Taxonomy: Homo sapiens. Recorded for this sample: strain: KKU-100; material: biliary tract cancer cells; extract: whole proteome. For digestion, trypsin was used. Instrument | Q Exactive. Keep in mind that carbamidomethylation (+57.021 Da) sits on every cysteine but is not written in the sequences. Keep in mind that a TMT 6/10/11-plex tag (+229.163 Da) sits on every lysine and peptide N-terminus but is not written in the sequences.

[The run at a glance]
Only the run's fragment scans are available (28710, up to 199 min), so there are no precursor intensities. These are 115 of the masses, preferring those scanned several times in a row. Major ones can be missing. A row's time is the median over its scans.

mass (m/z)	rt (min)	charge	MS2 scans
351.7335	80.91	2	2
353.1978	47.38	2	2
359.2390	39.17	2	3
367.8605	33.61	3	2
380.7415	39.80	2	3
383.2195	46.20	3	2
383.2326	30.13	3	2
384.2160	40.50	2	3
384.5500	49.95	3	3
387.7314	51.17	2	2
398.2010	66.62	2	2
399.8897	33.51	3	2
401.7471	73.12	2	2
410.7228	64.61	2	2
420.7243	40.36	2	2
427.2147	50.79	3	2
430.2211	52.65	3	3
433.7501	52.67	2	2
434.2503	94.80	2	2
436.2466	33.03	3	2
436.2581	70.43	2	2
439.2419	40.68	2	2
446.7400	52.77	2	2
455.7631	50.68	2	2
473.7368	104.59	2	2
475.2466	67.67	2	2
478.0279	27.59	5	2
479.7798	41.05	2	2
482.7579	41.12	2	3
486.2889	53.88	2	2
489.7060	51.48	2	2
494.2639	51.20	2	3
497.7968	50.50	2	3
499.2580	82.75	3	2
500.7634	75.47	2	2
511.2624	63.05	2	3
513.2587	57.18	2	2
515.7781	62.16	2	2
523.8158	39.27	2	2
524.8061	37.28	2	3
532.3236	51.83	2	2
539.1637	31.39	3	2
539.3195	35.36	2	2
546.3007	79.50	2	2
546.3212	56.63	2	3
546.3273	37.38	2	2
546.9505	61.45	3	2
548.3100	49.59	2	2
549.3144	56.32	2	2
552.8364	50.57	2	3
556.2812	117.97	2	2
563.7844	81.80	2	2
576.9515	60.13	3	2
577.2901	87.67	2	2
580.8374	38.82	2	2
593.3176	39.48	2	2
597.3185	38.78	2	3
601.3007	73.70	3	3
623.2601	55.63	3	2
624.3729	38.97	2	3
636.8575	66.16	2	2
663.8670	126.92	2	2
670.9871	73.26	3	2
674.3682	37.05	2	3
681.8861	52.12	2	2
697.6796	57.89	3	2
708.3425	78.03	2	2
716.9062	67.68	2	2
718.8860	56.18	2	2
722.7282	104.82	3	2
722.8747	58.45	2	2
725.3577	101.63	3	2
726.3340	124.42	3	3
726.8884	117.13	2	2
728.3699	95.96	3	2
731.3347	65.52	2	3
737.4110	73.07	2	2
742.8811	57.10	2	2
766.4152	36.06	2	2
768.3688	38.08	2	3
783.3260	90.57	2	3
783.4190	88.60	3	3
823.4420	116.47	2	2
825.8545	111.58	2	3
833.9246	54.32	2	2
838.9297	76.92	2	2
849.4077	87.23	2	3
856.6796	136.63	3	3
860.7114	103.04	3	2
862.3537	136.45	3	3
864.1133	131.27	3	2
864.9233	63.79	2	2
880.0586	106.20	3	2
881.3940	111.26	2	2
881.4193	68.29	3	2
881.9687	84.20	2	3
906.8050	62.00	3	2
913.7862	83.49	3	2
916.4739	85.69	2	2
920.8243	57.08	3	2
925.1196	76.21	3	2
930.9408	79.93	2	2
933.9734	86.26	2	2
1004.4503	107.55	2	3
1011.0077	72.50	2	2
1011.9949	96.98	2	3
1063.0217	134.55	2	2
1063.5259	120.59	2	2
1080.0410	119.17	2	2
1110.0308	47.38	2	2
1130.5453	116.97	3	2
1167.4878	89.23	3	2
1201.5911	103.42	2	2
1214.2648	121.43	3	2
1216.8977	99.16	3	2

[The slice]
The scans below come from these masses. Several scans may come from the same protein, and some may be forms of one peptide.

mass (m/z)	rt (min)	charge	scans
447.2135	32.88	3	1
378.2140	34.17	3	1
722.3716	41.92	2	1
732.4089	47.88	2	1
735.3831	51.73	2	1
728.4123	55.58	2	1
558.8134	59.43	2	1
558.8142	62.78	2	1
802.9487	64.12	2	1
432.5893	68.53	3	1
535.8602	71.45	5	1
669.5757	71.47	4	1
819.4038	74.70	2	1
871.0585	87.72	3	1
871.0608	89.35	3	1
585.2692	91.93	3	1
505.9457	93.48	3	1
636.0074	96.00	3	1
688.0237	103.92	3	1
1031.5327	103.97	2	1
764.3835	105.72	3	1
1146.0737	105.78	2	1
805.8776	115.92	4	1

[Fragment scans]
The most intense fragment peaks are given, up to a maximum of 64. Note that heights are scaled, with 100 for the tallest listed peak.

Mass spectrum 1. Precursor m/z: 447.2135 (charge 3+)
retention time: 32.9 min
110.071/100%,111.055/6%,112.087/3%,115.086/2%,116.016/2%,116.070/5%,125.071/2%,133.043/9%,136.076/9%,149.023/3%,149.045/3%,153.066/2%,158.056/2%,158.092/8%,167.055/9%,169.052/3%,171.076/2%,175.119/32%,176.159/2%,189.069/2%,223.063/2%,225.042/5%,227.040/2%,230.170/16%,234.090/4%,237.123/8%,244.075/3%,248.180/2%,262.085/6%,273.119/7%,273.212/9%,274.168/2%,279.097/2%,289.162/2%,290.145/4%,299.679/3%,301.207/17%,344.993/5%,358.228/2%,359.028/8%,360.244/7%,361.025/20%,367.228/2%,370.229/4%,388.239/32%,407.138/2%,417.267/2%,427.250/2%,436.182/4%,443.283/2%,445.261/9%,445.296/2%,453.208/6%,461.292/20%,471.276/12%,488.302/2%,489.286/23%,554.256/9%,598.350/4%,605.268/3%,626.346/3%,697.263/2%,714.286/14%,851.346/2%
What it could be: {"ASTHCTYDR": "99%"}
Protein: Deoxyribonuclease-1-like 1 (DNASE1L1, P49184)
Labelled peaks: 175.119 = y1, 290.145 = y2, 453.208 = y3, 554.256 = y4, 714.286 = y5, 851.346 = y6, 301.207 = b1, 388.239 = b2, 489.286 = b3, 626.346 = b4, 158.092 = y1-NH3, 273.119 = y2-NH3, 436.182 = y3-NH3, 697.263 = y5-NH3, 370.229 = b2-H2O, 471.276 = b3-H2O, 273.212 = a1, 360.244 = a2, 461.292 = a3, 598.350 = a4, 234.090 = int. CT-CO, 244.075 = int. CT-H2O, 262.085 = int. CT, 279.097 = int. YD, 110.071 = Imm-H, 112.087 = Imm-R-NH3, 133.043 = Imm-C(cam), 136.076 = Imm-Y, 230.170 = whole tag

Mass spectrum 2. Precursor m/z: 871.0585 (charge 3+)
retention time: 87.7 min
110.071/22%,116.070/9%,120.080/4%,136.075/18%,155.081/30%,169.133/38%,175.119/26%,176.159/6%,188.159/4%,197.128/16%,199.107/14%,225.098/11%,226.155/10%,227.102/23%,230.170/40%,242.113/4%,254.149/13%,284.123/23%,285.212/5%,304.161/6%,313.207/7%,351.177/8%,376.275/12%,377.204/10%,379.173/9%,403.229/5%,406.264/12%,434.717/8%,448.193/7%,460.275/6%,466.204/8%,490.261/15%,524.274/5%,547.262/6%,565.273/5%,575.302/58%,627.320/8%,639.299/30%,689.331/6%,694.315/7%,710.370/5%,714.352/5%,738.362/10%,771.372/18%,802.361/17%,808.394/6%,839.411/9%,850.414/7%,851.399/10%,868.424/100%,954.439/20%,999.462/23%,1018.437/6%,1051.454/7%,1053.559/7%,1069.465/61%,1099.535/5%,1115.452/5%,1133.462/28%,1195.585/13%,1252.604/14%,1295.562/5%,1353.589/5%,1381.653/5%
What it could be: {"M[+15.9949]FDYTDDPEGPVMPGSHSVER": "99%"}
Protein: Nuclear cap-binding protein subunit 1 (NCBP1, Q09161)
Labelled peaks: 175.119 = y1, 304.161 = y2, 403.229 = y3, 490.261 = y4, 627.320 = y5, 714.352 = y6, 771.372 = y7, 868.424 = y8, 434.717 = y8 2+, 999.462 = y9, 1195.585 = y11, 1252.604 = y12, 1381.653 = y13, 377.204 = b1, 524.274 = b2, 639.299 = b3, 802.361 = b4, 1018.437 = b6, 1133.462 = b7, 850.414 = y8-H2O, 851.399 = y8-NH3, 460.275 = b2-CH4SO, 575.302 = b3-CH4SO, 738.362 = b4-CH4SO, 839.411 = b5-CH4SO, 954.439 = b6-CH4SO, 1069.465 = b7-CH4SO, 1115.452 = b7-H2O, 1295.562 = b9-CH4SO, 155.081 = int. GP, 169.133 = int. PV-CO, 197.128 = int. PV, 199.107 = int. PE-CO, 225.098 = int. SH, 227.102 = int. PE, 242.113 = int. PGS, 254.149 = int. GPV, 284.123 = int. PEG, 379.173 = int. PGSH, 466.204 = int. PGSHS, 565.273 = int. PGSHSV, 110.071 = Imm-H, 120.080 = Imm-F, 136.075 = Imm-Y, 230.170 = whole tag

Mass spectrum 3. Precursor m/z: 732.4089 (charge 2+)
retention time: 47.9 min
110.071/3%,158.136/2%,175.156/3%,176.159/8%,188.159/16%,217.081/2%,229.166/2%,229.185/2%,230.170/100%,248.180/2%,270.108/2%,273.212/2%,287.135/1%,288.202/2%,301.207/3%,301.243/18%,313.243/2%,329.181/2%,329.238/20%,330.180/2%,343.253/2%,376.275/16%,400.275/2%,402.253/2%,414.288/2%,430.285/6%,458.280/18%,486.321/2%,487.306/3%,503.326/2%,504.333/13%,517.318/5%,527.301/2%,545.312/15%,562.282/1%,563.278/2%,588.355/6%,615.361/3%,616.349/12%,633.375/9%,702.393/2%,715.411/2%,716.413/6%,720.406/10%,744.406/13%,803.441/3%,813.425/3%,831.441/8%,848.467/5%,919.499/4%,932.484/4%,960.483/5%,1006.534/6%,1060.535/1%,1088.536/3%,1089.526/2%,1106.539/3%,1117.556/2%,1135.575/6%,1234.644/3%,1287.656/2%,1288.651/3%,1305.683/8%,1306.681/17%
What it could be: {"VESAQSEQK": "99%"}
Protein: Nuclear cap-binding protein subunit 1 (NCBP1, Q09161)
Labelled peaks: 376.275 = y1, 504.333 = y2, 633.375 = y3, 720.406 = y4, 848.467 = y5, 919.499 = y6, 1006.534 = y7, 1135.575 = y8, 329.238 = b1, 458.280 = b2, 545.312 = b3, 616.349 = b4, 744.406 = b5, 831.441 = b6, 960.483 = b7, 1088.536 = b8, 486.321 = y2-H2O, 487.306 = y2-NH3, 615.361 = y3-H2O, 702.393 = y4-H2O, 1117.556 = y8-H2O, 527.301 = b3-H2O, 813.425 = b6-H2O, 301.243 = a1, 430.285 = a2, 517.318 = a3, 588.355 = a4, 716.413 = a5, 803.441 = a6, 932.484 = a7, 217.081 = int. ES, 287.135 = int. SAQ, 230.170 = whole tag

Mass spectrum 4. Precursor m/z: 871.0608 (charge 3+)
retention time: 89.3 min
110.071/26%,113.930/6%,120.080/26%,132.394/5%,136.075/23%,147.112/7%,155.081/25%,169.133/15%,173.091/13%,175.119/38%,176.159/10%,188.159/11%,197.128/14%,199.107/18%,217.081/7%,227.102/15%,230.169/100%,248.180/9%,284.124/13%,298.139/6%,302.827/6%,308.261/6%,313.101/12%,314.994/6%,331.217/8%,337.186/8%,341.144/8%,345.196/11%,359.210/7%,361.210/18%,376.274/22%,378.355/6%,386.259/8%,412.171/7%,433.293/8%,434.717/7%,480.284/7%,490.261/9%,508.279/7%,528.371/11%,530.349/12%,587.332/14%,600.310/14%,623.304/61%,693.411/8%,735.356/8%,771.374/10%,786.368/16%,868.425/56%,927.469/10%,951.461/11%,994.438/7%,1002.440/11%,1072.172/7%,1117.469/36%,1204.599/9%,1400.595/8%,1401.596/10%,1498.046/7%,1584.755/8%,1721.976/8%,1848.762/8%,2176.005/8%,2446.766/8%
The same precursor as scan 2, but 2 min later. A modification may sit on another residue here, which would move the fragments between the two sites. Shared peaks include that scan's y1, y4, y7, y8 and y8 2+.
What it could be: {"MFDYTDDPEGPVM[+15.9949]PGSHSVER": "99%"}
Protein: Nuclear cap-binding protein subunit 1 (NCBP1, Q09161)
Labelled peaks: 175.119 = y1, 490.261 = y4, 771.374 = y7, 868.425 = y8, 434.717 = y8 2+, 361.210 = b1, 508.279 = b2, 623.304 = b3, 786.368 = b4, 1002.440 = b6, 1117.469 = b7, 1400.595 = b10, 951.461 = y9-CH4SO, 1204.599 = y12-CH4SO, 480.284 = a2, 284.124 = int. PEG, 110.071 = Imm-H, 120.080 = Imm-F, 136.075 = Imm-Y, 230.169 = whole tag, 1401.596 = b10 13C

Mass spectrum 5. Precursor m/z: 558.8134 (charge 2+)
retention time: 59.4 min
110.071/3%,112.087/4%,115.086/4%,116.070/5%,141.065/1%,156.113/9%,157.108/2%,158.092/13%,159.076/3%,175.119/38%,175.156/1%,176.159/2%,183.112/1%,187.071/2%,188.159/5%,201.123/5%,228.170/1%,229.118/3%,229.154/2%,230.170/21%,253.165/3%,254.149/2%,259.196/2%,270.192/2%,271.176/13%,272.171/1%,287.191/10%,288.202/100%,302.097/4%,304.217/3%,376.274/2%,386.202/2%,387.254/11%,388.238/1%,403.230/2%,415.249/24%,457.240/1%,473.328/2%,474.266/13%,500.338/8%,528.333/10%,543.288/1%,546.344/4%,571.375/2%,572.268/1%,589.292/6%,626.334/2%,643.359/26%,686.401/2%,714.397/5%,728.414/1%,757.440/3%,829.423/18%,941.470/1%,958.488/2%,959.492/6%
What it could be: {"ANLN[+0.9840]ADLR": "65%", "ANLN[+0.9840]ALDR": "5%"}
Two adjacent residues could be the other way round.
Labelled peaks (best match): 175.119 = y1, 288.202 = y2, 403.230 = y3, 474.266 = y4, 589.292 = y5, 415.249 = b2, 528.333 = b3, 643.359 = b4, 714.397 = b5, 829.423 = b6, 157.108 = y1-H2O, 158.092 = y1-NH3, 270.192 = y2-H2O, 271.176 = y2-NH3, 386.202 = y3-NH3, 457.240 = y4-NH3, 572.268 = y5-NH3, 626.334 = b4-NH3, 387.254 = a2, 500.338 = a3, 686.401 = a5, 159.076 = int. N[+0.9840]A-CO, 187.071 = int. N[+0.9840]A, 201.123 = int. LN[+0.9840]-CO, 229.118 = int. LN[+0.9840], 302.097 = int. N[+0.9840]AD, 112.087 = Imm-R-NH3, 230.170 = whole tag

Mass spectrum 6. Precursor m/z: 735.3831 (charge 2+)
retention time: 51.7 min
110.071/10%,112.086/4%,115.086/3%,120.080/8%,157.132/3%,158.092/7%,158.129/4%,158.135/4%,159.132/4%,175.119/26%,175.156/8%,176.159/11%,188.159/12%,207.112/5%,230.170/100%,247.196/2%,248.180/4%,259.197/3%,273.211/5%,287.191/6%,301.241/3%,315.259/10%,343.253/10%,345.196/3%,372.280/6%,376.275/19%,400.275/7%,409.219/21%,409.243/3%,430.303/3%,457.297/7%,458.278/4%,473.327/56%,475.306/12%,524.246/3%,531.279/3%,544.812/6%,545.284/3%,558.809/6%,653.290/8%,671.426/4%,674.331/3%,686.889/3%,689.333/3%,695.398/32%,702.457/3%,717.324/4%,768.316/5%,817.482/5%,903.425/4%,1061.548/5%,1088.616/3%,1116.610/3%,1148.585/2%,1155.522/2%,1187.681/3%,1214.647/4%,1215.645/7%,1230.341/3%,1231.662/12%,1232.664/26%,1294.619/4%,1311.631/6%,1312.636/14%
What it could be: {"KDDEDSFR": "99%"}
Protein: 5'-3' exoribonuclease 2 (XRN2, Q9H0D6)
Labelled peaks: 175.119 = y1, 409.219 = y3, 524.246 = y4, 653.290 = y5, 768.316 = y6, 702.457 = b2, 817.482 = b3, 1061.548 = b5, 531.279 = b5 2+, 1148.585 = b6, 158.092 = y1-NH3, 112.086 = Imm-R-NH3, 120.080 = Imm-F, 230.170 = whole tag

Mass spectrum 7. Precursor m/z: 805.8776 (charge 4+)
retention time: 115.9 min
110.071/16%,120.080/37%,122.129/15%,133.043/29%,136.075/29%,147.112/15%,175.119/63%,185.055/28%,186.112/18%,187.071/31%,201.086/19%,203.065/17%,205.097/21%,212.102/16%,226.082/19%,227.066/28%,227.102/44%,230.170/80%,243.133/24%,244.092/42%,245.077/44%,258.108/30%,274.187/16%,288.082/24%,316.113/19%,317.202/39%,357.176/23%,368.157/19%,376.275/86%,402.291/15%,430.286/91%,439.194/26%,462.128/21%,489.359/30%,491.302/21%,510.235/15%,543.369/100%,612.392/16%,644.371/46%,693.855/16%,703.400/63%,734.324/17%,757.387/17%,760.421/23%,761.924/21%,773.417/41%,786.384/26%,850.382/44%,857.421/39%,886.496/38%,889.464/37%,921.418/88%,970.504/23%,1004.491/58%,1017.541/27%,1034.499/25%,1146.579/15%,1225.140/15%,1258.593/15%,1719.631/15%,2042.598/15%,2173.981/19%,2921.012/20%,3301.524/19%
What it could be: {"SLLCGEDEAADENPESQEMLEEQLVR": "99%"}
Protein: Exportin-5 (XPO5, Q9HAV4)
Labelled peaks: 175.119 = y1, 274.187 = y2, 644.371 = y5, 773.417 = y6, 886.496 = y7, 1017.541 = y8, 1146.579 = y9, 317.202 = b1, 430.286 = b2, 543.369 = b3, 703.400 = b4, 760.421 = b5, 889.464 = b6, 1004.491 = b7, 402.291 = a2, 258.108 = int. AAD, 316.113 = int. DEA, 462.128 = int. CGED, 133.043 = Imm-C(cam), 230.170 = whole tag

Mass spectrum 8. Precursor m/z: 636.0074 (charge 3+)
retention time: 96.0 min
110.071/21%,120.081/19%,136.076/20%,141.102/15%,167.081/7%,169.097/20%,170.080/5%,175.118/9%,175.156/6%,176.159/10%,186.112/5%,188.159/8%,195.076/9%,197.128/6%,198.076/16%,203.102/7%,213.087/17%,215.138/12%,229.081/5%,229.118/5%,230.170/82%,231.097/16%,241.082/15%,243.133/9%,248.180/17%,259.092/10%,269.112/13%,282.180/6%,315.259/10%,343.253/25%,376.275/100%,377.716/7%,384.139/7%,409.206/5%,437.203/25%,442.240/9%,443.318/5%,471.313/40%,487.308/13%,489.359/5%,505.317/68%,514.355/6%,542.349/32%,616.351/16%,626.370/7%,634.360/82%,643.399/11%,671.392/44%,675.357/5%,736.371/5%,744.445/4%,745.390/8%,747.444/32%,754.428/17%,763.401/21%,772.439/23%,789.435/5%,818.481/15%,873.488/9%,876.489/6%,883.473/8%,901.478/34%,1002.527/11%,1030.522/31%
What it could be: {"LQAETEELEEEK": "99%"}
Protein: Fos-related antigen 2 (FOSL2, P15408)
Labelled peaks: 376.275 = y1, 505.317 = y2, 634.360 = y3, 763.401 = y4, 876.489 = y5, 343.253 = b1, 471.313 = b2, 542.349 = b3, 671.392 = b4, 772.439 = b5, 901.478 = b6, 1030.522 = b7, 487.308 = y2-H2O, 616.351 = y3-H2O, 745.390 = y4-H2O, 754.428 = b5-H2O, 883.473 = b6-H2O, 315.259 = a1, 443.318 = a2, 514.355 = a3, 643.399 = a4, 744.445 = a5, 873.488 = a6, 1002.527 = a7, 203.102 = int. ET-CO, 213.087 = int. ET-H2O, 215.138 = int. EL-CO, 231.097 = int. ET, 241.082 = int. EE-H2O, 243.133 = int. EL, 259.092 = int. EE, 230.170 = whole tag

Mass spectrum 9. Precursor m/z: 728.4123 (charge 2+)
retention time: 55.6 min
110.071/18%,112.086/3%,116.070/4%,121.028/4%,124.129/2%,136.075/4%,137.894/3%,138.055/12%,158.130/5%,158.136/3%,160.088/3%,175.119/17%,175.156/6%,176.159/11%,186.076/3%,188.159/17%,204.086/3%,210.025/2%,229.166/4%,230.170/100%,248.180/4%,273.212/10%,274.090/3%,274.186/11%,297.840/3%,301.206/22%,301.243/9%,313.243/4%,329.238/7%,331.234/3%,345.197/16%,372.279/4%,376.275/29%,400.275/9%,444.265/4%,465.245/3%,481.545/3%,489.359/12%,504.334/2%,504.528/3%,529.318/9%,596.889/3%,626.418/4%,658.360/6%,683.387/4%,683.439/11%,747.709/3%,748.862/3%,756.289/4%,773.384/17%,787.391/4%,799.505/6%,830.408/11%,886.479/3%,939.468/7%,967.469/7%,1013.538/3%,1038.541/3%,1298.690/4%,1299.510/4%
What it could be: {"AVEEDGHLK": "99%"}
Protein: Ubiquitin carboxyl-terminal hydrolase 36 (USP36, Q9P275)
Labelled peaks: 376.275 = y1, 489.359 = y2, 626.418 = y3, 683.439 = y4, 301.206 = b1, 400.275 = b2, 529.318 = b3, 658.360 = b4, 773.384 = b5, 830.408 = b6, 967.469 = b7, 1038.541 = y7-H2O, 273.212 = a1, 372.279 = a2, 939.468 = a7, 110.071 = Imm-H, 230.170 = whole tag

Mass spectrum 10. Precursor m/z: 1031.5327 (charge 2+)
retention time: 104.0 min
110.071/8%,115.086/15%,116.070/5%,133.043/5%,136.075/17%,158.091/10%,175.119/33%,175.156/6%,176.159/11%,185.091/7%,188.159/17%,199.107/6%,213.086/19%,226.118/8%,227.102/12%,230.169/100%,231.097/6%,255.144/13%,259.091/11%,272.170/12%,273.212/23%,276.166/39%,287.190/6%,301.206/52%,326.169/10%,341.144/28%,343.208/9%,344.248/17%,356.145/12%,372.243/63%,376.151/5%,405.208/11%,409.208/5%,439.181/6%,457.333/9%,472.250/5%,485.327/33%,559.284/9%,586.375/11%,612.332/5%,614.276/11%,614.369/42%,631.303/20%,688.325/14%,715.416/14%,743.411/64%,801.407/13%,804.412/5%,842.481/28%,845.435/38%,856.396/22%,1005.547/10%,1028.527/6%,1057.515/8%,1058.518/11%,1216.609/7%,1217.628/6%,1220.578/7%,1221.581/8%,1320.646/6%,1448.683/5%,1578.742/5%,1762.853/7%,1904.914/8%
What it could be: {"AALEEVYPDLTPEETR": "99%"}
Protein: 5'-3' exoribonuclease 2 (XRN2, Q9H0D6)
Labelled peaks: 175.119 = y1, 276.166 = y2, 405.208 = y3, 631.303 = y5, 845.435 = y7, 1057.515 = y9, 1220.578 = y10, 1448.683 = y12, 301.206 = b1, 372.243 = b2, 485.327 = b3, 614.369 = b4, 743.411 = b5, 842.481 = b6, 1005.547 = b7, 1217.628 = b9, 158.091 = y1-NH3, 614.276 = y5-NH3, 273.212 = a1, 344.248 = a2, 457.333 = a3, 586.375 = a4, 715.416 = a5, 185.091 = int. PD-CO, 199.107 = int. TP, 213.086 = int. PD, 227.102 = int. PE, 231.097 = int. ET, 259.091 = int. EE, 326.169 = int. PDL, 356.145 = int. PEE, 376.151 = int. YPD, 136.075 = Imm-Y, 230.169 = whole tag, 1058.518 = y9 13C, 1221.581 = y10 13C

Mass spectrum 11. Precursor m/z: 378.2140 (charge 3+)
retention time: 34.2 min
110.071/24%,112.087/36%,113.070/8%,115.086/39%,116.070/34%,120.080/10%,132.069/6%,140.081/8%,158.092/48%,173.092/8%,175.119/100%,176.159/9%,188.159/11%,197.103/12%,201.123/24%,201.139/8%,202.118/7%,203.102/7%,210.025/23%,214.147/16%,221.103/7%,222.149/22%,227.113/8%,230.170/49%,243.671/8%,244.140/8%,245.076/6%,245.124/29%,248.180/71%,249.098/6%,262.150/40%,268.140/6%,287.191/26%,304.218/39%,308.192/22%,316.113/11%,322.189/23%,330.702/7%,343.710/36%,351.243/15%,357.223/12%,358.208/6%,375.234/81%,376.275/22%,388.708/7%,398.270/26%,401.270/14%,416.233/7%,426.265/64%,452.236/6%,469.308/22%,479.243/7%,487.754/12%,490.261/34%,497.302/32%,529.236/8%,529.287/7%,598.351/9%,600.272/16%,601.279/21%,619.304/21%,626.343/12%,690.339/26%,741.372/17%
What it could be: {"GRAEDLSR": "99%"}
Protein: rRNA methyltransferase 3, mitochondrial (MRM3, Q9HC36)
Labelled peaks: 175.119 = y1, 262.150 = y2, 375.234 = y3, 490.261 = y4, 619.304 = y5, 690.339 = y6, 287.191 = b1, 222.149 = b2 2+, 322.189 = b4 2+, 158.092 = y1-NH3, 244.140 = y2-H2O, 245.124 = y2-NH3, 357.223 = y3-H2O, 358.208 = y3-NH3, 426.265 = b2-NH3, 497.302 = b3-NH3, 626.343 = b4-NH3, 741.372 = b5-NH3, 201.123 = int. LS, 245.076 = int. ED, 316.113 = int. AED, 112.087 = Imm-R-NH3, 230.170 = whole tag

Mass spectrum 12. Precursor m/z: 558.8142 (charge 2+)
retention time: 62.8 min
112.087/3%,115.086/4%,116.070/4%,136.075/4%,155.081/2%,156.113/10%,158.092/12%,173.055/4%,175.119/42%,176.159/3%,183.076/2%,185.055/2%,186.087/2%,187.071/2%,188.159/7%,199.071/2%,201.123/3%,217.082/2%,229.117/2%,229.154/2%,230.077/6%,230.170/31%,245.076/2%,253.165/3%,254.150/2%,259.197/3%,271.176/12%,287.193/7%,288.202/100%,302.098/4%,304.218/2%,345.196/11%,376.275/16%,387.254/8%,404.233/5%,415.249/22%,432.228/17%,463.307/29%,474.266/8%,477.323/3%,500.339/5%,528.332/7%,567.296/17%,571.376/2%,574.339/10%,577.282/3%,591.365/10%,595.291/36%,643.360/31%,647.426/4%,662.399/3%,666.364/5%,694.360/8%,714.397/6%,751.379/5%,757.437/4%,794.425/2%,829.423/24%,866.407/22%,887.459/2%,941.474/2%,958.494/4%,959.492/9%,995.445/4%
What it could be: {"ANLN[+0.9840]ADLR": "60%", "ANLN[+0.9840]ALDR": "15%"}
Two adjacent residues could be the other way round.
Labelled peaks (best match): 175.119 = y1, 288.202 = y2, 474.266 = y4, 415.249 = b2, 528.332 = b3, 643.360 = b4, 714.397 = b5, 829.423 = b6, 158.092 = y1-NH3, 271.176 = y2-NH3, 387.254 = a2, 500.339 = a3, 187.071 = int. N[+0.9840]A, 201.123 = int. LN[+0.9840]-CO, 229.117 = int. LN[+0.9840], 302.098 = int. N[+0.9840]AD, 112.087 = Imm-R-NH3, 230.170 = whole tag

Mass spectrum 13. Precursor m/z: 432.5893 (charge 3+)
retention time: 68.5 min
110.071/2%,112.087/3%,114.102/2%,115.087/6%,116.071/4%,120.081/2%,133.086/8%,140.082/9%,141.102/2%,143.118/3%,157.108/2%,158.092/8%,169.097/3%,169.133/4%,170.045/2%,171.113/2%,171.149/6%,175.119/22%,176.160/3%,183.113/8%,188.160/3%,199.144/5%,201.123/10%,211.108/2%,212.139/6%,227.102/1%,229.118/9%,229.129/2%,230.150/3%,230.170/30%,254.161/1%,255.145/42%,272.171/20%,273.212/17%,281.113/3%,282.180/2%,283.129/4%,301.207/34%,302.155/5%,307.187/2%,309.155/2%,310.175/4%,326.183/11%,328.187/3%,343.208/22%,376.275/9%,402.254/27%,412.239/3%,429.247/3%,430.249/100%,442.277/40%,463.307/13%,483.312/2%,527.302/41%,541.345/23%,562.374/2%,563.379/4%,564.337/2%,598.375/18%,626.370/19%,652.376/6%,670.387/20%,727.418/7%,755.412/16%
What it could be: {"AEPVEVVAPR": "99%"}
Protein: Poly [ADP-ribose] polymerase 1 (PARP1, P09874)
Labelled peaks: 175.119 = y1, 272.171 = y2, 343.208 = y3, 442.277 = y4, 541.345 = y5, 670.387 = y6, 301.207 = b1, 430.249 = b2, 527.302 = b3, 626.370 = b4, 755.412 = b5, 157.108 = y1-H2O, 158.092 = y1-NH3, 254.161 = y2-H2O, 255.145 = y2-NH3, 326.183 = y3-NH3, 652.376 = y6-H2O, 412.239 = b2-H2O, 273.212 = a1, 402.254 = a2, 598.375 = a4, 727.418 = a5, 141.102 = int. AP-CO, 143.118 = int. VA-CO, 169.097 = int. AP, 171.113 = int. VA, 171.149 = int. VV-CO, 199.144 = int. VV, 201.123 = int. VE-CO, 211.108 = int. VE-H2O, 227.102 = int. EP, 229.118 = int. VE, 310.175 = int. VEV-H2O, 328.187 = int. VEV, 112.087 = Imm-R-NH3, 230.170 = whole tag

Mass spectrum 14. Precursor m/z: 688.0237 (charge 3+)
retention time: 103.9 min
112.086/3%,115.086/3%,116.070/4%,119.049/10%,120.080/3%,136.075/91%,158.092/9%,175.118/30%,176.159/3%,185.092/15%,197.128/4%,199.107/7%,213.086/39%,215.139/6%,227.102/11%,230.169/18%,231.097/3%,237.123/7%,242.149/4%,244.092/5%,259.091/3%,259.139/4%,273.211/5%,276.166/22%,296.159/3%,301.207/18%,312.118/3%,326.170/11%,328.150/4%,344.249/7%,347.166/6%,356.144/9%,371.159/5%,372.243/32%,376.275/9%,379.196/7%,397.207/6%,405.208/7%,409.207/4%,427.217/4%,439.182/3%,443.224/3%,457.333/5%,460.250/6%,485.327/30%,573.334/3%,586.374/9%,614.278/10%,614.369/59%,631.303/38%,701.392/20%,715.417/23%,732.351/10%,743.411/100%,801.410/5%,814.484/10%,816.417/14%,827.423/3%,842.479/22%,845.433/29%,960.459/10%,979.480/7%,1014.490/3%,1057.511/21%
Same neutral mass as scan 10, in a different charge state and at about the same time. Recurring here: that scan's b5, b6, y1, y2, y3, y5, y7 and y9.
What it could be: {"AALEEVYPDLTPEETR": "99%"}
Protein: 5'-3' exoribonuclease 2 (XRN2, Q9H0D6)
Labelled peaks: 175.118 = y1, 276.166 = y2, 405.208 = y3, 631.303 = y5, 732.351 = y6, 845.433 = y7, 960.459 = y8, 1057.511 = y9, 301.207 = b1, 372.243 = b2, 485.327 = b3, 614.369 = b4, 743.411 = b5, 842.479 = b6, 158.092 = y1-NH3, 259.139 = y2-NH3, 614.278 = y5-NH3, 827.423 = y7-H2O, 273.211 = a1, 344.249 = a2, 457.333 = a3, 586.374 = a4, 715.417 = a5, 814.484 = a6, 185.092 = int. PD-CO, 197.128 = int. LT-H2O, 199.107 = int. TP, 213.086 = int. PD, 215.139 = int. LT, 227.102 = int. PE, 231.097 = int. ET, 259.091 = int. EE, 326.170 = int. PDL, 328.150 = int. TPE, 356.144 = int. PEE, 427.217 = int. PDLT, 112.086 = Imm-R-NH3, 136.075 = Imm-Y, 230.169 = whole tag

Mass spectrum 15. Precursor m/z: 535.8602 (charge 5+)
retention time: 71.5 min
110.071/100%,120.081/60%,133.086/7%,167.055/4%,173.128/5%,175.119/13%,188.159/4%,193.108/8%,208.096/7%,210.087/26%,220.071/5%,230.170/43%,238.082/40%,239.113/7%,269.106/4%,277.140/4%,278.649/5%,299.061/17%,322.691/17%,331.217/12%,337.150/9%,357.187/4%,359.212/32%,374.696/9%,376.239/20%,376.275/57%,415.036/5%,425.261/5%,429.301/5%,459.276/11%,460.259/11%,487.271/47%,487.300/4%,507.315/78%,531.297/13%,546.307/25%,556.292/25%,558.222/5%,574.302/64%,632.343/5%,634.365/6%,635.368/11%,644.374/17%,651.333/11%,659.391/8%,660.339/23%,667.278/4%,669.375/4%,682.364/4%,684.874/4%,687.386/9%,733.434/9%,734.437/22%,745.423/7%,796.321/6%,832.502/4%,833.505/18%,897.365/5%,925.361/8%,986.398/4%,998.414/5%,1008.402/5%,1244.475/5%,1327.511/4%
What it could be: {"EQSIFGDHRDEEEETHMK": "90%"}
Protein: Drebrin (DBN1, Q16643)
Labelled peaks: 376.275 = y1, 507.315 = y2, 644.374 = y3, 322.691 = y3 2+, 745.423 = y4, 359.212 = b1, 487.271 = b2, 574.302 = b3, 687.386 = b4, 556.292 = b3-H2O, 669.375 = b4-H2O, 331.217 = a1, 459.276 = a2, 546.307 = a3, 659.391 = a4, 239.113 = int. TH, 269.106 = int. HM, 110.071 = Imm-H, 120.081 = Imm-F, 230.170 = whole tag

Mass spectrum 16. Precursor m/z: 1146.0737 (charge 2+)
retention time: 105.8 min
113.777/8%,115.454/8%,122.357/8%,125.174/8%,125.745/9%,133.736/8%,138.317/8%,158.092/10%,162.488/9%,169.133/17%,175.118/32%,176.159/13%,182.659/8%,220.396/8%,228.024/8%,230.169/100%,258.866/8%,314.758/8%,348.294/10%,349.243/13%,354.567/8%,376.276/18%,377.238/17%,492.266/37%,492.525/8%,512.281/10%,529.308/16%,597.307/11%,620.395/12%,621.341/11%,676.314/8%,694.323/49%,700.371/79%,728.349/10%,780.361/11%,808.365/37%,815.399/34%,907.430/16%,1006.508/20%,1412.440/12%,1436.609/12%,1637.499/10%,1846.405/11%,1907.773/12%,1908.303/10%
What it could be: {"FDSN[+0.9840]NVVLIEDN[+0.9840]GNPVGTR": "98%"}
Protein: Large ribosomal subunit protein uL14m (MRPL14, Q6P1L8)
Labelled peaks: 175.118 = y1, 529.308 = y5, 700.371 = y7, 815.399 = y8, 377.238 = b1, 492.266 = b2, 694.323 = b4, 808.365 = b5, 907.430 = b6, 1006.508 = b7, 158.092 = y1-NH3, 512.281 = y5-NH3, 676.314 = b4-H2O, 349.243 = a1, 230.169 = whole tag

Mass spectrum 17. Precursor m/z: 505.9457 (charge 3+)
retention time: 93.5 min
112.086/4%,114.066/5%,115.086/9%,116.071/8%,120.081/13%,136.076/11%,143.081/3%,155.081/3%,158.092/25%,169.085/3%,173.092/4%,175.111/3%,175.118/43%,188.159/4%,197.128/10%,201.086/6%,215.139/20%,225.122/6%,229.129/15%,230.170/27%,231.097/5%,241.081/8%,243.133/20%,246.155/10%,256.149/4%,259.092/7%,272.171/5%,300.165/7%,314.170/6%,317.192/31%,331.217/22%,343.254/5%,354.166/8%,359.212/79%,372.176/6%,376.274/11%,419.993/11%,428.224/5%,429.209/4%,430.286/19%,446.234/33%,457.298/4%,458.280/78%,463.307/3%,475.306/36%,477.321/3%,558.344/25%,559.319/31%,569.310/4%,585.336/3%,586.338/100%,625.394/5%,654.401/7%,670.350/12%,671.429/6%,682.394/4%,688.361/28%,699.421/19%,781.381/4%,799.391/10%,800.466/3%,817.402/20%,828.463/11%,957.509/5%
What it could be: {"EVQLEELEAAR": "99%"}
Protein: Galactokinase (GALK1, P51570)
Labelled peaks: 175.118 = y1, 246.155 = y2, 317.192 = y3, 446.234 = y4, 559.319 = y5, 688.361 = y6, 817.402 = y7, 359.212 = b1, 458.280 = b2, 586.338 = b3, 699.421 = b4, 828.463 = b5, 957.509 = b6, 158.092 = y1-NH3, 229.129 = y2-NH3, 300.165 = y3-NH3, 428.224 = y4-H2O, 429.209 = y4-NH3, 670.350 = y6-H2O, 799.391 = y7-H2O, 569.310 = b3-NH3, 682.394 = b4-NH3, 331.217 = a1, 430.286 = a2, 558.344 = a3, 671.429 = a4, 800.466 = a5, 115.086 = int. AA-CO, 143.081 = int. AA, 173.092 = int. EA-CO, 201.086 = int. EA, 215.139 = int. LE-CO, 225.122 = int. LE-H2O, 231.097 = int. EE-CO, 241.081 = int. EE-H2O, 243.133 = int. LE, 259.092 = int. EE, 314.170 = int. LEA, 354.166 = int. LEE-H2O, 372.176 = int. LEE, 112.086 = Imm-R-NH3, 230.170 = whole tag

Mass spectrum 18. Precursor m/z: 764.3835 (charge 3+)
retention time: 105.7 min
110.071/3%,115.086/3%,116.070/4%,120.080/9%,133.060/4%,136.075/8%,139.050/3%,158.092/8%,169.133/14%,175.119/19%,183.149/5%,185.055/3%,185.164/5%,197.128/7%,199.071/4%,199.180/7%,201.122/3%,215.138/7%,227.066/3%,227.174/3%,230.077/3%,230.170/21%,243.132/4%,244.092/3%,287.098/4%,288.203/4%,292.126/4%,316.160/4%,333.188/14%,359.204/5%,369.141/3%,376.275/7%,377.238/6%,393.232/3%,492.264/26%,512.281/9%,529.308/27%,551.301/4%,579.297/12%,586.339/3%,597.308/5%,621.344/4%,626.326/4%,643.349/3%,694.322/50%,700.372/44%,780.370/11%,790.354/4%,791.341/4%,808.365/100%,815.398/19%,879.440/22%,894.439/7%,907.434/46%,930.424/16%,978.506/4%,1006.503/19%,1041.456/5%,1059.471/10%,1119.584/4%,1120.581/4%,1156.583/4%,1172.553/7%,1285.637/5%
The same neutral mass as scan 16, at another charge and at about the same time. Shared peaks include that scan's b4, b5, b6, b7, y1, y5, y7 and y8.
What it could be: {"FDSN[+0.9840]NVVLIEDN[+0.9840]GNPVGTR": "95%"}
Protein: Large ribosomal subunit protein uL14m (MRPL14, Q6P1L8)
Labelled peaks: 175.119 = y1, 333.188 = y3, 529.308 = y5, 643.349 = y6, 700.372 = y7, 815.398 = y8, 930.424 = y9, 1059.471 = y10, 1172.553 = y11, 1285.637 = y12, 377.238 = b1, 492.264 = b2, 579.297 = b3, 694.322 = b4, 808.365 = b5, 907.434 = b6, 1006.503 = b7, 1119.584 = b8, 158.092 = y1-NH3, 316.160 = y3-NH3, 512.281 = y5-NH3, 626.326 = y6-NH3, 1041.456 = y10-H2O, 790.354 = b5-H2O, 791.341 = b5-NH3, 551.301 = a3, 780.370 = a5, 879.440 = a6, 978.506 = a7, 169.133 = int. PV-CO, 197.128 = int. PV, 199.180 = int. LI-CO, 215.138 = int. IE-CO, 227.174 = int. LI, 230.077 = int. N[+0.9840]N, 243.132 = int. IE, 287.098 = int. N[+0.9840]GN, 120.080 = Imm-F, 230.170 = whole tag, 1120.581 = b8 13C

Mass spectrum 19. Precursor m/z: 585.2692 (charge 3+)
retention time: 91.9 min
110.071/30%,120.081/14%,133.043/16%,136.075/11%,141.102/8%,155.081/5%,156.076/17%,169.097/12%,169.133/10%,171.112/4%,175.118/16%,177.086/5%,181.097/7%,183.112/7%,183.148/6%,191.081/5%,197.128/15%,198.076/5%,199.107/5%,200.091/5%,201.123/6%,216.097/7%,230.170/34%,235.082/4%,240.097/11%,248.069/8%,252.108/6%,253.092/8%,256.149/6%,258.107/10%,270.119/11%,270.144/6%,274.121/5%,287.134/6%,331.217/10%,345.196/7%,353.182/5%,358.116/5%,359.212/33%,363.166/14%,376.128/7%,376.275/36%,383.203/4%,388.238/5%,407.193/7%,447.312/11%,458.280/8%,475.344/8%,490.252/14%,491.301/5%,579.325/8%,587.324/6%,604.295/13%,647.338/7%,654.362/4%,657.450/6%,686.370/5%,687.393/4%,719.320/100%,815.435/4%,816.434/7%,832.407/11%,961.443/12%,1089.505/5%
What it could be: {"EMNDIEQICSQAS": "99%"}
Protein: Xaa-Pro aminopeptidase 3 (XPNPEP3, Q9NQH7)
Labelled peaks: 177.086 = y2, 359.212 = b1, 490.252 = b2, 604.295 = b3, 719.320 = b4, 832.407 = b5, 961.443 = b6, 1089.505 = b7, 287.134 = y3-H2O, 331.217 = a1, 358.116 = int. CSQ-H2O, 376.128 = int. CSQ, 133.043 = Imm-C(cam), 230.170 = whole tag

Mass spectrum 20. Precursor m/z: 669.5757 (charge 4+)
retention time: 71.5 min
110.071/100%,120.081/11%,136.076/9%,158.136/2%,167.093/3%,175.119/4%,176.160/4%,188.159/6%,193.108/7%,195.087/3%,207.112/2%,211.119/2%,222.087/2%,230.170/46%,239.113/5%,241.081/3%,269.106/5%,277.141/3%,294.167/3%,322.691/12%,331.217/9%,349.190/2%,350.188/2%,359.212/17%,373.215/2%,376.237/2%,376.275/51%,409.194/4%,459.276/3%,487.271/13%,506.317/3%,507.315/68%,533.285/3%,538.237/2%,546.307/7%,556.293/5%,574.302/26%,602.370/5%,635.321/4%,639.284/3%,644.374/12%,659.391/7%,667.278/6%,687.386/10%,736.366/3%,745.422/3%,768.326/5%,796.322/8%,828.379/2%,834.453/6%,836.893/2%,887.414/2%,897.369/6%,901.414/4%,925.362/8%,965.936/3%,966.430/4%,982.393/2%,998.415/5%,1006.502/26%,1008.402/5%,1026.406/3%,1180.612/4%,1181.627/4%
Same neutral mass as scan 15, in a different charge state and at about the same time. The peaks in common include scan 15's b2, b3, b4, y1, y2, y3, y3 2+ and y4.
What it could be: {"EQSIFGDHRDEEEETHMK": "99%"}
Protein: Drebrin (DBN1, Q16643)
Labelled peaks: 376.275 = y1, 507.315 = y2, 644.374 = y3, 322.691 = y3 2+, 745.422 = y4, 373.215 = y4 2+, 359.212 = b1, 487.271 = b2, 574.302 = b3, 687.386 = b4, 834.453 = b5, 1006.502 = b7, 836.893 = b12 2+, 901.414 = b13 2+, 965.936 = b14 2+, 556.293 = b3-H2O, 828.379 = b12-NH3 2+, 331.217 = a1, 459.276 = a2, 546.307 = a3, 659.391 = a4, 211.119 = int. TH-CO, 239.113 = int. TH, 269.106 = int. HM, 294.167 = int. HR, 409.194 = int. DHR, 538.237 = int. HRDE, 110.071 = Imm-H, 120.081 = Imm-F, 230.170 = whole tag, 966.430 = b14 2+ 13C

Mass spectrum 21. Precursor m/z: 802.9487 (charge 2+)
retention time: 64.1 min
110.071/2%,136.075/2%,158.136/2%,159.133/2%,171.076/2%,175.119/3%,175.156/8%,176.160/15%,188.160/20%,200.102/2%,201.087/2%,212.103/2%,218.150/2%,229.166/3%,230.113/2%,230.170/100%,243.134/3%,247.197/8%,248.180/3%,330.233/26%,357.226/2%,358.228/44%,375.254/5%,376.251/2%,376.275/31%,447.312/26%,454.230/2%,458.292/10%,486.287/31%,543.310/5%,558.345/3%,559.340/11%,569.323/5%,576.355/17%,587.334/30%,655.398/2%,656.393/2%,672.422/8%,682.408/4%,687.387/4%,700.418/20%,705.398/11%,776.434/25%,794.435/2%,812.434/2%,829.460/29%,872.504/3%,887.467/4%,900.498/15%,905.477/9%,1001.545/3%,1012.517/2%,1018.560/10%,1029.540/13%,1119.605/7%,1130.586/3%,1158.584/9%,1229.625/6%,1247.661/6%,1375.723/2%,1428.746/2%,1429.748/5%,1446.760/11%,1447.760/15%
What it could be: {"QQTLEAEEAK": "99%"}
Protein: Drebrin (DBN1, Q16643)
Labelled peaks: 376.275 = y1, 447.312 = y2, 576.355 = y3, 705.398 = y4, 776.434 = y5, 905.477 = y6, 1018.560 = y7, 1119.605 = y8, 1247.661 = y9, 358.228 = b1, 486.287 = b2, 587.334 = b3, 700.418 = b4, 829.460 = b5, 900.498 = b6, 1029.540 = b7, 1158.584 = b8, 1229.625 = b9, 558.345 = y3-H2O, 687.387 = y4-H2O, 887.467 = y6-H2O, 569.323 = b3-H2O, 682.408 = b4-H2O, 812.434 = b5-NH3, 1012.517 = b7-NH3, 330.233 = a1, 458.292 = a2, 559.340 = a3, 672.422 = a4, 872.504 = a6, 1001.545 = a7, 1130.586 = a8, 794.435 = precursor-NH3 2+, 201.087 = int. EA, 212.103 = int. QT-H2O, 230.113 = int. QT, 243.134 = int. LE, 230.170 = whole tag

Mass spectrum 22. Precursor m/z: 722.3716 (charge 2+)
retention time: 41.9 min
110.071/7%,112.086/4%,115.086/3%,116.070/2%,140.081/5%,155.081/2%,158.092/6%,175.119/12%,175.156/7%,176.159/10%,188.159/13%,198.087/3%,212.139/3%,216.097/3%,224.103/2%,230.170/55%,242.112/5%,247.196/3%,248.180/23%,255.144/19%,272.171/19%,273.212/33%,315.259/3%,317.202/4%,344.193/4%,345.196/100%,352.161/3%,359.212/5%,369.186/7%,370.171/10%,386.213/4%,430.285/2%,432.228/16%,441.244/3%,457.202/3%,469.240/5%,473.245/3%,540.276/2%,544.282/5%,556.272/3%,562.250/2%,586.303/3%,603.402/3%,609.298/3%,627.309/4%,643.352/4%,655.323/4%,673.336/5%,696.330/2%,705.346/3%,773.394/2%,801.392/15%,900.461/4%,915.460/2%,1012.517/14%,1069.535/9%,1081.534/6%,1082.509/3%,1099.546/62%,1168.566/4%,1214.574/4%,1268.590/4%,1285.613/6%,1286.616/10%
What it could be: {"N[+0.9840]SPGSQVASNPR": "99%"}
Protein: 5'-3' exoribonuclease 2 (XRN2, Q9H0D6)
Labelled peaks: 175.119 = y1, 272.171 = y2, 386.213 = y3, 473.245 = y4, 544.282 = y5, 643.352 = y6, 915.460 = y9, 1012.517 = y10, 1099.546 = y11, 345.196 = b1, 432.228 = b2, 586.303 = b4, 673.336 = b5, 801.392 = b6, 900.461 = b7, 158.092 = y1-NH3, 255.144 = y2-NH3, 369.186 = y3-NH3, 1081.534 = y11-H2O, 655.323 = b5-H2O, 317.202 = a1, 773.394 = a6, 155.081 = int. PG, 198.087 = int. SQ-H2O, 216.097 = int. SQ, 224.103 = int. SPG-H2O, 242.112 = int. SPG, 370.171 = int. PGSQ, 469.240 = int. PGSQV, 540.276 = int. PGSQVA, 112.086 = Imm-R-NH3, 230.170 = whole tag

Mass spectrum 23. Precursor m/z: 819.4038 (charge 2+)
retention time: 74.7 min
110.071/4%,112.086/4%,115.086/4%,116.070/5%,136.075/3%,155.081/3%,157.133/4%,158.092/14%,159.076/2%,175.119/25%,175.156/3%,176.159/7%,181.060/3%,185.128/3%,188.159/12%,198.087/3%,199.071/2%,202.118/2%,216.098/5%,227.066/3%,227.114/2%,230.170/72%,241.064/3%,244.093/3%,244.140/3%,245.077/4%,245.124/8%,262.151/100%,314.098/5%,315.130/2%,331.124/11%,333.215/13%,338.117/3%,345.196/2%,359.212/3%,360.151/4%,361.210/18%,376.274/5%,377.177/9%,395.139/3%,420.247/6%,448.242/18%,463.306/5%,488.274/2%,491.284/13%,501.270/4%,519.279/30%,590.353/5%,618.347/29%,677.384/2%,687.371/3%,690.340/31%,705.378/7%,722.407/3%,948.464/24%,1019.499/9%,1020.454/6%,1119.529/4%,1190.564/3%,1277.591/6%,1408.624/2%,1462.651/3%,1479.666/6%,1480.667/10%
What it could be: {"MSAVSQDAIEDSR": "99%"}
Protein: Ubiquitin carboxyl-terminal hydrolase 36 (USP36, Q9P275)
Labelled peaks: 175.119 = y1, 262.151 = y2, 377.177 = y3, 690.340 = y6, 1020.454 = y9, 1119.529 = y10, 1190.564 = y11, 1277.591 = y12, 361.210 = b1, 448.242 = b2, 519.279 = b3, 618.347 = b4, 705.378 = b5, 948.464 = b7, 1019.499 = b8, 158.092 = y1-NH3, 244.140 = y2-H2O, 245.124 = y2-NH3, 360.151 = y3-NH3, 501.270 = b3-H2O, 687.371 = b5-H2O, 333.215 = a1, 420.247 = a2, 491.284 = a3, 590.353 = a4, 677.384 = a5, 157.133 = int. AI-CO, 159.076 = int. SA, 185.128 = int. AI, 198.087 = int. SQ-H2O, 216.098 = int. SQ, 227.066 = int. ED-H2O, 244.093 = int. QD, 245.077 = int. ED, 315.130 = int. QDA, 331.124 = int. SQD, 112.086 = Imm-R-NH3, 230.170 = whole tag

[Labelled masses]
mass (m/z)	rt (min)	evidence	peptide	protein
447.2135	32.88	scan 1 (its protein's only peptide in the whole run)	ASTHCTYDR	DNASE1L1 (rests on one peptide)
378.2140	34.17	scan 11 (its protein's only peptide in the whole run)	GRAEDLSR	MRM3 (rests on one peptide)
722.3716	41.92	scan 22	N[+0.9840]SPGSQVASNPR	XRN2
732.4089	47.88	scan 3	VESAQSEQK	NCBP1
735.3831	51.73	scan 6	KDDEDSFR	XRN2
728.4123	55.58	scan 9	AVEEDGHLK	USP36
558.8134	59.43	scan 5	ANLN[+0.9840]ADLR (uncertain)	-
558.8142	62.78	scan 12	ANLN[+0.9840]ADLR (uncertain)	-
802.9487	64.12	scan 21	QQTLEAEEAK	DBN1
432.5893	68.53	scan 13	AEPVEVVAPR	PARP1
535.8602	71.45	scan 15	EQSIFGDHRDEEEETHMK	DBN1
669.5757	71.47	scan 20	EQSIFGDHRDEEEETHMK	DBN1
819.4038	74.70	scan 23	MSAVSQDAIEDSR	USP36
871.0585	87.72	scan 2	M[+15.9949]FDYTDDPEGPVMPGSHSVER	NCBP1
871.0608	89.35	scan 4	MFDYTDDPEGPVM[+15.9949]PGSHSVER	NCBP1
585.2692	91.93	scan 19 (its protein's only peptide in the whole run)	EMNDIEQICSQAS	XPNPEP3 (rests on one peptide)
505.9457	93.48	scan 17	EVQLEELEAAR	GALK1
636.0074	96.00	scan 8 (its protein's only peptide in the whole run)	LQAETEELEEEK	FOSL2 (rests on one peptide)
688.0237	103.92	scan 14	AALEEVYPDLTPEETR	XRN2
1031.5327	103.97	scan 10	AALEEVYPDLTPEETR	XRN2
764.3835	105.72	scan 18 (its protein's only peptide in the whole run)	FDSN[+0.9840]NVVLIEDN[+0.9840]GNPVGTR	MRPL14 (rests on one peptide)
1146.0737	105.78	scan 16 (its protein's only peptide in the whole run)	FDSN[+0.9840]NVVLIEDN[+0.9840]GNPVGTR	MRPL14 (rests on one peptide)
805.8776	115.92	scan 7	SLLCGEDEAADENPESQEMLEEQLVR	XPO5

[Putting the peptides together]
- Scans 2, 3 and 4: 2 peptides of Nuclear cap-binding protein subunit 1 (NCBP1, Q09161). These scans cover residues 291-311 and 699-707 of its 790 residues.
- Scans 6, 10, 14 and 22: 3 peptides of 5'-3' exoribonuclease 2 (XRN2, Q9H0D6). These scans cover residues 408-415, 447-458 and 660-675 of its 950 residues.
- Scans 9 and 23: 2 peptides of Ubiquitin carboxyl-terminal hydrolase 36 (USP36, Q9P275). These scans cover residues 968-976 and 1049-1061 of its 1123 residues.
- Scans 15, 20 and 21: 2 peptides of Drebrin (DBN1, Q16643). These scans cover residues 239-248 and 253-270 of its 649 residues.